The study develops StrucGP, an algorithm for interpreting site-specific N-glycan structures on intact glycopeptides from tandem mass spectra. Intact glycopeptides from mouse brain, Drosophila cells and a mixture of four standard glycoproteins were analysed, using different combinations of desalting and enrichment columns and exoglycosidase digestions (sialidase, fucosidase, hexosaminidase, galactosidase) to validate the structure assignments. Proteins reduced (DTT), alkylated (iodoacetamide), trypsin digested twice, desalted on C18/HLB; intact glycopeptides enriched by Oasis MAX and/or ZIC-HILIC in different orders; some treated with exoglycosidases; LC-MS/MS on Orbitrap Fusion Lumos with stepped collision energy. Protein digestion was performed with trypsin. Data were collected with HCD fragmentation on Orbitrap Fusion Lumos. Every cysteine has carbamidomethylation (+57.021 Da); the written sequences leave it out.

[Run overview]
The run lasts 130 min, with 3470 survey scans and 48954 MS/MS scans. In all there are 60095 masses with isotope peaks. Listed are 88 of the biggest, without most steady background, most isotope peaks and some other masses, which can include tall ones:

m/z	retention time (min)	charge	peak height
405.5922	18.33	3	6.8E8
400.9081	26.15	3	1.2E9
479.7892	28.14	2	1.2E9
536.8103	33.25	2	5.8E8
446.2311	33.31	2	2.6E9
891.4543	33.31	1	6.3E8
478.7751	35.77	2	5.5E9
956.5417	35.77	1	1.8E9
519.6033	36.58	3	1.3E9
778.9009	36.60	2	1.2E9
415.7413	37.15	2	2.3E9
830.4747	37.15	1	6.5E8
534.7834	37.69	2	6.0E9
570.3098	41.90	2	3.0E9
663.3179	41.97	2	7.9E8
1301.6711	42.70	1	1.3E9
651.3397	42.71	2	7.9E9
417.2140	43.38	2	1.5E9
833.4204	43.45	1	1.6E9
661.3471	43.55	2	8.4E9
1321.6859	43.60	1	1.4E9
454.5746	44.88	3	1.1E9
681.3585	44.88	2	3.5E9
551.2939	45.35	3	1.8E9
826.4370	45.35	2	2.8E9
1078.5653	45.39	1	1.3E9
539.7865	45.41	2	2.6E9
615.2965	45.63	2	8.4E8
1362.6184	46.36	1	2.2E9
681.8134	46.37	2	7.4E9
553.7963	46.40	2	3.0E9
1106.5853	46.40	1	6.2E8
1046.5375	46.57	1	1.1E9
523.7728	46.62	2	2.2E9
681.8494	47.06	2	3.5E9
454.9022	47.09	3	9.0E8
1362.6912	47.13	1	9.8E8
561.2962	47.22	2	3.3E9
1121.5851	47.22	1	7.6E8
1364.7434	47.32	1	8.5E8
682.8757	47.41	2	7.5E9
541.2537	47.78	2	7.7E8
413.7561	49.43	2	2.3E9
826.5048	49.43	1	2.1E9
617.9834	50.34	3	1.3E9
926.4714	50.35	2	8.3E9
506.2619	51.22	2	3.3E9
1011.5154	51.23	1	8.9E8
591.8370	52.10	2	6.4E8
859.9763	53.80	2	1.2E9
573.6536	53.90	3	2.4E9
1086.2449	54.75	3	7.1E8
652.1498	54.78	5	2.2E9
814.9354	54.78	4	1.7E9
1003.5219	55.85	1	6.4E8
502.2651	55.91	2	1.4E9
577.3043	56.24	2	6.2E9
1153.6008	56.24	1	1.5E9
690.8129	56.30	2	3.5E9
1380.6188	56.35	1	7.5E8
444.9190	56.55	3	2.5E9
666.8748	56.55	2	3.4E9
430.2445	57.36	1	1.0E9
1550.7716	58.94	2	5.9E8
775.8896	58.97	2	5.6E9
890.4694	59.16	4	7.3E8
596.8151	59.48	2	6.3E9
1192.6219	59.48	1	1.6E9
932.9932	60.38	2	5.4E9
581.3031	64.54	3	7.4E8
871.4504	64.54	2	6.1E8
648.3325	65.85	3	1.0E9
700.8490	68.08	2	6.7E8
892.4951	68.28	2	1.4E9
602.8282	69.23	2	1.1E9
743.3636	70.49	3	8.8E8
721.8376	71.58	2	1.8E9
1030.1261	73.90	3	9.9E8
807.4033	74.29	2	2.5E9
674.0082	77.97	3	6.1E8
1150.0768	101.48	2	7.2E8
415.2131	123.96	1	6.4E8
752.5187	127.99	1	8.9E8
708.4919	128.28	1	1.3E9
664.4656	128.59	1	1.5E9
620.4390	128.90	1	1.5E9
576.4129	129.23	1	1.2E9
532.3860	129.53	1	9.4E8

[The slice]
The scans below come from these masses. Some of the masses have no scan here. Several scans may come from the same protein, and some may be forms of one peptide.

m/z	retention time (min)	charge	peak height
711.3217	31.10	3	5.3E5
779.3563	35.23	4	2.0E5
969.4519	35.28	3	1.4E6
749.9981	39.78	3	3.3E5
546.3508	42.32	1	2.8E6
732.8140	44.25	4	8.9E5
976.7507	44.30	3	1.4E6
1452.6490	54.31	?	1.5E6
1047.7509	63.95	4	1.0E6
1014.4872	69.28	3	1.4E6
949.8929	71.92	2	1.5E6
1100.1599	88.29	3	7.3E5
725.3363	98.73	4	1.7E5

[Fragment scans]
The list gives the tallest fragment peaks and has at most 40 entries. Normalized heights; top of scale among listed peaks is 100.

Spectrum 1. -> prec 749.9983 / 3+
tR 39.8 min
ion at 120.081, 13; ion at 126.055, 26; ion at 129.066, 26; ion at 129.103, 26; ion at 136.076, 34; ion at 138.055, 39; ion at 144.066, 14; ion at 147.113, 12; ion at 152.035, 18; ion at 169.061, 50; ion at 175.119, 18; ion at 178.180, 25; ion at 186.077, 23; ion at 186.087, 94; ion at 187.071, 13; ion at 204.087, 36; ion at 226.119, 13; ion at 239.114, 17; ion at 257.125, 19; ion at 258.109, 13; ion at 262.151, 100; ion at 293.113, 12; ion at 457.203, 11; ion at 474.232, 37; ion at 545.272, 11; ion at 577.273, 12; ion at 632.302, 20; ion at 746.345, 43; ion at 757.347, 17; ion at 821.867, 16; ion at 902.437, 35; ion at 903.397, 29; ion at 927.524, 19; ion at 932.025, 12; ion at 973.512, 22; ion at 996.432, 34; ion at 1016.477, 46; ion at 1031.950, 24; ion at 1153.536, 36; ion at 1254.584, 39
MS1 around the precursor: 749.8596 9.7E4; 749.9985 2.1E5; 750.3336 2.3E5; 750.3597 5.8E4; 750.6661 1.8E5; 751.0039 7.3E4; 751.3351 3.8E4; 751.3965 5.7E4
Best candidate: GQAGEYECVTHNGVNSAPDSR
Confidence: very high, 99%
Other possibilities: none in contention
From: IgLON family member 5 (Iglon5, Q8HW98)
Peak annotations: y1 (175.12), y2 (262.15), y4 (474.23), y5 (545.27), y6 (632.30), y7 (746.35), y9 (902.44), y10 (1016.48), y11 (1153.54), y11^2 (577.27), y12 (1254.58), y14^2 (757.35), y15^2 (821.87), y16^2 (903.40), y18^2 (996.43), y19^2 (1031.95), b2 (186.09), b3 (257.13), y4-NH3 (457.20), b2-NH3 (169.06), b3-H2O (239.11), internal AG (129.07), internal GE (187.07), internal AGE (258.11), internal EY (293.11), Y immonium (136.08)

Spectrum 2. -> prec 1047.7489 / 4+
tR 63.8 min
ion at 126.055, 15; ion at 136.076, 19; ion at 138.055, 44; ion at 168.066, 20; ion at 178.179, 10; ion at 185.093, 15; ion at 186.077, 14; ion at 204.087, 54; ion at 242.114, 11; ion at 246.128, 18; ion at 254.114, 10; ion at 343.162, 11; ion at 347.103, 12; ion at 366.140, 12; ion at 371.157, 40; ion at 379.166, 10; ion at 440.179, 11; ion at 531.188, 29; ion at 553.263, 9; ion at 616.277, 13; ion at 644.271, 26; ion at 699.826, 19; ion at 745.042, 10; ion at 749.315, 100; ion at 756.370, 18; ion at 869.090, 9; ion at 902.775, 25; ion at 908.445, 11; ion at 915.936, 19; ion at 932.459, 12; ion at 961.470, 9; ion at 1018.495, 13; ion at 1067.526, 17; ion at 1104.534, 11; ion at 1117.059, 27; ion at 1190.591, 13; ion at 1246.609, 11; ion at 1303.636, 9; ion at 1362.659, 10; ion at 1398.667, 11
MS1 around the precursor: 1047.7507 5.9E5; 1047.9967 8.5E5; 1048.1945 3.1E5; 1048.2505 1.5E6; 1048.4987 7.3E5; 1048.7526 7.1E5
Best candidate: (pyro)-QPSIASQHHDVTNISTPTHVVFSSTTASTTVGYTSGECIS
Confidence: low, 60%
Other possibilities: none in contention
From: Calcium-transporting ATPase (ATP2B1, A0A8V0YD96, Gallus gallus), if the peptide is right
Peak annotations: y3 (379.17), b13^2 (699.83), b14^2 (756.37), b20^2 (1067.53), b21^2 (1117.06), b21^3 (745.04), b22^2 (1190.59), Y immonium (136.08)

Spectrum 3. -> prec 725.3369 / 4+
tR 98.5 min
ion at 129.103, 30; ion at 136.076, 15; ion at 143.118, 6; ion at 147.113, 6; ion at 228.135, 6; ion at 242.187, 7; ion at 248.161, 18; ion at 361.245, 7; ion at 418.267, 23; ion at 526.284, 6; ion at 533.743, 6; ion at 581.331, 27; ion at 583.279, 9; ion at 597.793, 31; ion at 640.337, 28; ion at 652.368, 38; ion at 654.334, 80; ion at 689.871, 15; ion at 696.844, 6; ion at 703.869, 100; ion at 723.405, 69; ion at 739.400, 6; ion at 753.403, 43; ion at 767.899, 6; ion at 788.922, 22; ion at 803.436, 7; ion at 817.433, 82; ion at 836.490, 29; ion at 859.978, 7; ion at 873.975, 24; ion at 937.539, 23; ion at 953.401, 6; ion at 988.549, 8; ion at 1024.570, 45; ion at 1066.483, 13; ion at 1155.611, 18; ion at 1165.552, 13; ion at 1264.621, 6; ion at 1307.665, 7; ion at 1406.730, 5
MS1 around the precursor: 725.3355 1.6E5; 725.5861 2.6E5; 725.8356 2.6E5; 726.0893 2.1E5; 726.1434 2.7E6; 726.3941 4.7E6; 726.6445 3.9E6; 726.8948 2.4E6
Best candidate: EWLCLN(deam)CQMQRALGMDMTTAPRSK
Confidence: very low, 30%
Other possibilities: EWLCLNCQ(deam)MQRALGMDMTTAPRSK [very low, 5%]; EWLCLNCQMQ(deam)RALGMDMTTAPRSK [very low, 5%]; EWLCLNCQMQRALGMDMTTAPRSK as its M+1 isotope [very low, 5%]
The extra dalton could be deamidation or an isotope peak.
From: Protein bassoon (Bsn, O88737), if the peptide is right
Peak annotations (top candidate): y1 (147.11), y11^2 (597.79), y12 (1307.67), y12^2 (654.33), y14^2 (767.90), y1-H2O (129.10)

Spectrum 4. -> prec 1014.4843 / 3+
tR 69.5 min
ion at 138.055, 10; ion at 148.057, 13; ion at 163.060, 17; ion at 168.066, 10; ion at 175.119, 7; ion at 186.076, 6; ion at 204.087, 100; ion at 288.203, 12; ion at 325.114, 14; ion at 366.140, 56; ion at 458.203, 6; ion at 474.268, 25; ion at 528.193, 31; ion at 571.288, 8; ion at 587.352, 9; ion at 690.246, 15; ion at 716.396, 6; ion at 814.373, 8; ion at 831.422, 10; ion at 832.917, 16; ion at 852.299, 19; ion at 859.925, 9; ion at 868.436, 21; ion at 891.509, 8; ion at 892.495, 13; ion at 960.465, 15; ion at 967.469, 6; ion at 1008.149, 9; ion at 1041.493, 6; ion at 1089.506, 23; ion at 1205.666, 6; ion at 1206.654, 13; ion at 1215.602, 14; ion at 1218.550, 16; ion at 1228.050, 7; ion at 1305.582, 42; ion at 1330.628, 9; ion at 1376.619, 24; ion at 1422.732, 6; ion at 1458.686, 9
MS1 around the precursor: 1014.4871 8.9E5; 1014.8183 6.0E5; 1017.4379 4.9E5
Best candidate: AVQ(deam)HLQTISNLSENQASEEEDELGELR as its M+1 isotope
Confidence: low, 50%
Other possibilities: AVQHLQTISNLSEN(deam)QASEEEDELGELR as its M+1 isotope [very low, 30%]
From: Protein phosphatase 1 regulatory subunit 1B (Ppp1r1b, Q60829)
Peak annotations (top candidate): y1 (175.12), y2 (288.20), y4 (474.27), y5 (587.35), y6 (716.40), y7 (831.42), y8 (960.47), y9 (1089.51), y10 (1218.55), y11 (1305.58), y12 (1376.62), b8 (892.50), b11 (1206.65), b13 (1422.73), b15^2 (832.92), b16^2 (868.44), b16-NH3^2 (859.93), b18-H2O^2 (967.47), prec-H2O^3 (1008.15)

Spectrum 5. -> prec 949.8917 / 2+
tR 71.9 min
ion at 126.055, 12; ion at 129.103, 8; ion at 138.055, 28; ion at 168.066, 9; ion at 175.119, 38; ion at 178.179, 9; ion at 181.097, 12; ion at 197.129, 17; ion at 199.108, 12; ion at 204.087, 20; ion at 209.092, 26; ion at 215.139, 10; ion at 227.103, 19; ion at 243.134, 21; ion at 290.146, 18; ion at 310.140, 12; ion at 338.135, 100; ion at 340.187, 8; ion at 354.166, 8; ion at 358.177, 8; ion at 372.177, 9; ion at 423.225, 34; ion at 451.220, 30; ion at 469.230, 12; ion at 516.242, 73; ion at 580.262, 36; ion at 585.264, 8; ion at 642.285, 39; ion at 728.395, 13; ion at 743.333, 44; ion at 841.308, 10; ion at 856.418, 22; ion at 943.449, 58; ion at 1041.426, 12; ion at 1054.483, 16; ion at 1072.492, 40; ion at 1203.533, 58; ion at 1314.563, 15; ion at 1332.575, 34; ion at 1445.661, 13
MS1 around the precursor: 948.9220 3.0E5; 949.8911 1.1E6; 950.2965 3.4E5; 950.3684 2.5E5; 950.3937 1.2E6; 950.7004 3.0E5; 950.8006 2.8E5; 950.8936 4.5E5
Best candidate: EPELEMESLTGS(ph)PEDR
Confidence: very high, 98%
Other possibilities: none in contention
From: Protein bassoon (Bsn, O88737)
Peak annotations: y1 (175.12), y2 (290.15), y4 (516.24), y7 (841.31), y9 (1041.43), b2 (227.10), b4 (469.23), y5-H3PO4 (585.26), y6-H3PO4 (642.29), y7-H3PO4 (743.33), y8-H3PO4 (856.42), y9-H3PO4 (943.45), y10-H3PO4 (1072.49), y11-H3PO4 (1203.53), y12-H3PO4 (1332.58), y13-H3PO4 (1445.66), b2-H2O (209.09), b3-H2O (338.14), b4-H2O (451.22), b5-H2O (580.26), a2 (199.11), internal LT-H2O (197.13), internal LT (215.14), internal EL (243.13), internal PEL (340.19), internal ELE-H2O (354.17), internal ELE (372.18)

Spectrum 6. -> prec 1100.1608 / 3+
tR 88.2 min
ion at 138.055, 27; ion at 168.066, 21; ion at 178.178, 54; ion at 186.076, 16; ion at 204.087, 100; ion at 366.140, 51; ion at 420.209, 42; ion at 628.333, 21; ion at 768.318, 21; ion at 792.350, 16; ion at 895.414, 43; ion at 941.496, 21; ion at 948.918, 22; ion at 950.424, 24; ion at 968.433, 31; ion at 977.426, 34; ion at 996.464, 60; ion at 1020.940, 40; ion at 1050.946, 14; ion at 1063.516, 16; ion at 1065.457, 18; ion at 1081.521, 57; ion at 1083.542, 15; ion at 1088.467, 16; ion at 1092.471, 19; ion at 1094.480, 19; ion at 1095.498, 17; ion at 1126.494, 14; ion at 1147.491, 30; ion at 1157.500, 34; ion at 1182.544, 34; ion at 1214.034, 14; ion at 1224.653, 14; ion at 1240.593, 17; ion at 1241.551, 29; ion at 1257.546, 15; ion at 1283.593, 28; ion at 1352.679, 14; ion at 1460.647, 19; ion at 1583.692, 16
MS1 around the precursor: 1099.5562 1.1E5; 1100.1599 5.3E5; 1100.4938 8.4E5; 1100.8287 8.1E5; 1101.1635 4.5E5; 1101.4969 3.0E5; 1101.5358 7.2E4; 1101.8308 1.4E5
Best candidate: VFDAGDYSLLCSGPSENGQTWTGGDFVSSDK as its M+2 isotope
Confidence: very low, 25%
Other possibilities: VFDAGDYSLLCSGPSEN(deam)GQTWTGGDFVSSDK as its M+1 isotope [very low, 5%]
The extra dalton could be deamidation or an isotope peak.
From: WD repeat-containing protein 7 (WDR7, Q9Y4E6, Homo sapiens), if the peptide is right
Peak annotations (top candidate): b7 (768.32), b9 (968.43), b10 (1081.52), b11 (1241.55), b9-H2O (950.42), b10-H2O (1063.52)

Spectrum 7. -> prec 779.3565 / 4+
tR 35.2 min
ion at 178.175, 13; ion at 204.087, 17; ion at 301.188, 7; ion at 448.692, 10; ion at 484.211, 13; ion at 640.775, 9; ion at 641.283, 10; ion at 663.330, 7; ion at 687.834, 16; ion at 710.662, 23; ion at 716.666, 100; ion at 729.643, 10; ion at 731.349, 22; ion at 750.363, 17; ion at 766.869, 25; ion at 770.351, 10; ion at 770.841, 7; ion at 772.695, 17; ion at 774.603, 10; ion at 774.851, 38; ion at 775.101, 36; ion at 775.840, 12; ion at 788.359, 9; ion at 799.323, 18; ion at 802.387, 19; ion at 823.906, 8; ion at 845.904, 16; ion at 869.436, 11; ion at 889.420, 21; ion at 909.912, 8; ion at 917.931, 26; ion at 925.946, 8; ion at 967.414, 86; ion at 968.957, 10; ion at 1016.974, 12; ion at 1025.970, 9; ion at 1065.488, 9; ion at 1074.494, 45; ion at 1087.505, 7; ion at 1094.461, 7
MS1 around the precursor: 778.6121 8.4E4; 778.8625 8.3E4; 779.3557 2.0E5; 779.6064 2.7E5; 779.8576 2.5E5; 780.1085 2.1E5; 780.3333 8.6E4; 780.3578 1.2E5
Best candidate: KLSSSES(ph)PAPDTGSSAASGEADTSRPGTQQK
Confidence: very low, 35%
Other possibilities: KLSSS(ph)ESPAPDTGSSAASGEADTSRPGTQQK [very low, 20%]; KLSS(ph)SESPAPDTGSSAASGEADTSRPGTQQK [very low, 15%]; KLS(ph)SSESPAPDTGSSAASGEADTSRPGTQQK [very low, 15%]
These differ only in where the modification sits.
From: Kinesin-like protein KIF21A (Kif21a, Q9QXL2)
Peak annotations (top candidate): y13^2 (687.83), y14^2 (731.35), y15^2 (766.87), y16^2 (802.39), y17^2 (845.90), y18^2 (889.42), y19^2 (917.93), y21^2 (1025.97), y22^2 (1074.49), y22^3 (716.67), y24^3 (772.70), b7 (799.32), b8^2 (448.69), b9 (967.41), b9^2 (484.21), b12^2 (640.78), y22-H2O^2 (1065.49), b9-H3PO4 (869.44), prec-H2O^4 (774.85), prec-NH3^4 (775.10)

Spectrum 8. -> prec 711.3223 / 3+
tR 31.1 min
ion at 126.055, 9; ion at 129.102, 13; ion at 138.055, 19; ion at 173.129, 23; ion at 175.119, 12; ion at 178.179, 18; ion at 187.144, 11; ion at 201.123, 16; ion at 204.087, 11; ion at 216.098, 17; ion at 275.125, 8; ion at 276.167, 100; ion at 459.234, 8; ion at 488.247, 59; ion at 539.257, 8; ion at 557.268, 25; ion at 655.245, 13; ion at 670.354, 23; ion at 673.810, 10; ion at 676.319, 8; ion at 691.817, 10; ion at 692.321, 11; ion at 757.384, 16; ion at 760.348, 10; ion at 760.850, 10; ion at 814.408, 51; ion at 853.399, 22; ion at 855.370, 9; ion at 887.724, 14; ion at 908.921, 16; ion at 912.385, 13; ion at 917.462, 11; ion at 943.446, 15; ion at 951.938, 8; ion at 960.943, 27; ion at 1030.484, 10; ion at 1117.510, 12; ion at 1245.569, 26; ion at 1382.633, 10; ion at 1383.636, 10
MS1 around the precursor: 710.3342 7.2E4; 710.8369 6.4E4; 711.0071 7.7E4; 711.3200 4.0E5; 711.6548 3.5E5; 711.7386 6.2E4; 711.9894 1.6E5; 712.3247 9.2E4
Best candidate: not identified

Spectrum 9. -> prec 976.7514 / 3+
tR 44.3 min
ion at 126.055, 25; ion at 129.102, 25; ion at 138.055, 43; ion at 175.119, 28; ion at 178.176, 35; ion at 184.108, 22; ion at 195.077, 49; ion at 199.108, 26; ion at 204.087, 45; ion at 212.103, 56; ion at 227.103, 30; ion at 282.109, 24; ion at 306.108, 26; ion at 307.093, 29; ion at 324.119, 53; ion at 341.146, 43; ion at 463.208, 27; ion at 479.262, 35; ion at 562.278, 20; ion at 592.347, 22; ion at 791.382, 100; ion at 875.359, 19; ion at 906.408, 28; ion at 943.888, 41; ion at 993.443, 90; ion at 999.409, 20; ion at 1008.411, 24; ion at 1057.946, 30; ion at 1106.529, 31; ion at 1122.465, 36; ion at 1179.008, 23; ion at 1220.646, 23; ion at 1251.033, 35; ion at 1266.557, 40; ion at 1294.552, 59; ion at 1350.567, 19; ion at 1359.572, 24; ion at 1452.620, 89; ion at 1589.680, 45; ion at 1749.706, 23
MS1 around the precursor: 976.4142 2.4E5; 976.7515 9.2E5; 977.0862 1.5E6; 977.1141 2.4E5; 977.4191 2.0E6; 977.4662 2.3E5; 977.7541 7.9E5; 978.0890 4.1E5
Best candidate: NPESGSIEVEHCHGECISDTQVCGAR
Confidence: very high, 99%
Other possibilities: none in contention
From: WD repeat-containing protein 54 (Wdr54, Q9R0D8)
Peak annotations: y1 (175.12), y4 (463.21), y5 (562.28), y7 (791.38), y8 (906.41), y9 (993.44), y10 (1106.53), y11 (1266.56), y13 (1452.62), y14 (1589.68), y15 (1749.71), y15^2 (875.36), y16^2 (943.89), y17^2 (1008.41), y18^2 (1057.95), y19^2 (1122.47), y20^2 (1179.01), y22^2 (1251.03), y23^2 (1294.55), b2 (212.10), b3 (341.15), y17-H2O^2 (999.41), y24-NH3^2 (1350.57), b2-NH3 (195.08), b3-NH3 (324.12), a2 (184.11), internal PE-CO (199.11), internal PE (227.10)

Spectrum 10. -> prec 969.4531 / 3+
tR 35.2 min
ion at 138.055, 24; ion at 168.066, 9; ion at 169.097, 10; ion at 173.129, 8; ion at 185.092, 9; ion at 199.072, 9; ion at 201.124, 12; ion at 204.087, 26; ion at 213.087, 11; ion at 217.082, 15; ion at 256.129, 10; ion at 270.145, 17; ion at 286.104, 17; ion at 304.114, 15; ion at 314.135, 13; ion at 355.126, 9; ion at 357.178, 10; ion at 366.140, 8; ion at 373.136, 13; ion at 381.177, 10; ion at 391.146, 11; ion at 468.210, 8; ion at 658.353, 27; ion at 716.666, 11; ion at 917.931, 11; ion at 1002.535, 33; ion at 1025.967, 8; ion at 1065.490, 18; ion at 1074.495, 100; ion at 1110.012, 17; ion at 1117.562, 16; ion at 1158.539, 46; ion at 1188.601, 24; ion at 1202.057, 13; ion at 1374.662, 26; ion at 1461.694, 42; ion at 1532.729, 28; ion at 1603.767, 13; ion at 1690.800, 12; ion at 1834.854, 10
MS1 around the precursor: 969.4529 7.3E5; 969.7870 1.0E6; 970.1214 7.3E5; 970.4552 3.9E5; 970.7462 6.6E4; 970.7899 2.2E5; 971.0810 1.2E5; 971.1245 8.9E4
Best candidate: LSSSESPAPDTGSSAASGEADTSRPGTQQK
Confidence: very high, 99%
Other possibilities: none in contention
From: Kinesin-like protein KIF21A (Kif21a, Q9QXL2)
Peak annotations: y6 (658.35), y9 (1002.54), y10 (1117.56), y11 (1188.60), y13 (1374.66), y14 (1461.69), y15 (1532.73), y16 (1603.77), y17 (1690.80), y19 (1834.85), y19^2 (917.93), y21^2 (1025.97), y22^2 (1074.50), y23^2 (1110.01), y24^2 (1158.54), y25^2 (1202.06), b2 (201.12), y22-H2O^2 (1065.49), b3-H2O (270.15), b4-H2O (357.18), a2 (173.13), internal PA (169.10), internal SP (185.09), internal SE-H2O (199.07), internal PD (213.09), internal SE (217.08), internal SPA (256.13), internal SSE-H2O (286.10), internal SSE (304.11), internal ESP (314.14), internal GEAD (373.14), internal PAPD (381.18), internal SSSE (391.15)

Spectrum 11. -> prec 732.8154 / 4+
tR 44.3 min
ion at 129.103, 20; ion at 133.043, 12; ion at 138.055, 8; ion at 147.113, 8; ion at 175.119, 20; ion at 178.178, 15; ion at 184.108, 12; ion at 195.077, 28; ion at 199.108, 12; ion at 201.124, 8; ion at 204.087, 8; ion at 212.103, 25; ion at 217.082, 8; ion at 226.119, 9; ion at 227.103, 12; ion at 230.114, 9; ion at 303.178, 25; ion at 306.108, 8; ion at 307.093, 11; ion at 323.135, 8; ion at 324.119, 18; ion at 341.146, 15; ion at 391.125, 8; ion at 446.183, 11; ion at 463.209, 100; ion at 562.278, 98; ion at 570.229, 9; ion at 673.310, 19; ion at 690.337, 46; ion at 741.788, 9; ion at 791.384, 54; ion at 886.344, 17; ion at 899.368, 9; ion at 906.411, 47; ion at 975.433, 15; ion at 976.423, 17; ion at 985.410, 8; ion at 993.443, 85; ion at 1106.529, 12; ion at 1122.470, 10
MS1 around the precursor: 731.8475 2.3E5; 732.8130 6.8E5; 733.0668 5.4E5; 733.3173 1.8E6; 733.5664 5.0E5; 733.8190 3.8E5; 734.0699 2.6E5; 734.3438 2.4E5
Same neutral mass as scan 9, at another charge and at about the same time. Recurring here: scan 9's y1, y4, y5, y7, y8, y9, y10 and y19^2.
Best candidate: NPESGSIEVEHCHGECISDTQVCGAR
Confidence: high, 90%
Other possibilities: none in contention
From: WD repeat-containing protein 54 (Wdr54, Q9R0D8)
Peak annotations: y1 (175.12), y3 (303.18), y4 (463.21), y5 (562.28), y6 (690.34), y7 (791.38), y8 (906.41), y9 (993.44), y10 (1106.53), y19^2 (1122.47), b2 (212.10), b3 (341.15), y4-NH3 (446.18), y6-NH3 (673.31), y9-H2O (975.43), y9-NH3 (976.42), b2-NH3 (195.08), b3-H2O (323.14), b3-NH3 (324.12), a2 (184.11), internal PE-CO (199.11), internal SI (201.12), internal ES (217.08), internal PE (227.10), internal TQ (230.11), C(cam) immonium (133.04)

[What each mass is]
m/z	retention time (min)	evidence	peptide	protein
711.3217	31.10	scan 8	unassigned	-
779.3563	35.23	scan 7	KLSSSES(ph)PAPDTGSSAASGEADTSRPGTQQK (site uncertain)	Kif21a
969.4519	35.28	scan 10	LSSSESPAPDTGSSAASGEADTSRPGTQQK	Kif21a
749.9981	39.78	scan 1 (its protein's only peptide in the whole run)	GQAGEYECVTHNGVNSAPDSR	Iglon5 (rests on one peptide)
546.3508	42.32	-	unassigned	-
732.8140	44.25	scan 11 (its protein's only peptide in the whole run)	NPESGSIEVEHCHGECISDTQVCGAR	Wdr54 (rests on one peptide)
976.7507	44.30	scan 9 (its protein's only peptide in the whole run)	NPESGSIEVEHCHGECISDTQVCGAR	Wdr54 (rests on one peptide)
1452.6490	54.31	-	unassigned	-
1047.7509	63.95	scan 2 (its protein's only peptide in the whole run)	(pyro)-QPSIASQHHDVTNISTPTHVVFSSTTASTTVGYTSGECIS (uncertain)	ATP2B1, if the peptide is right (rests on one peptide)
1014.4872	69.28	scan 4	AVQ(deam)HLQTISNLSENQASEEEDELGELR as its M+1 isotope (uncertain)	Ppp1r1b
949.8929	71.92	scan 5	EPELEMESLTGS(ph)PEDR	Bsn
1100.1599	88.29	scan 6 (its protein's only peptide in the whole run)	VFDAGDYSLLCSGPSENGQTWTGGDFVSSDK as its M+2 isotope (only a guess)	WDR7, if the peptide is right (rests on one peptide)
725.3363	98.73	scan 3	EWLCLN(deam)CQMQRALGMDMTTAPRSK (only a guess)	Bsn, if the peptide is right

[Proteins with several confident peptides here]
- Scans 7 and 10: 2 peptides of Kinesin-like protein KIF21A (Kif21a, Q9QXL2). These scans cover residues 853-883 of its 1672 residues.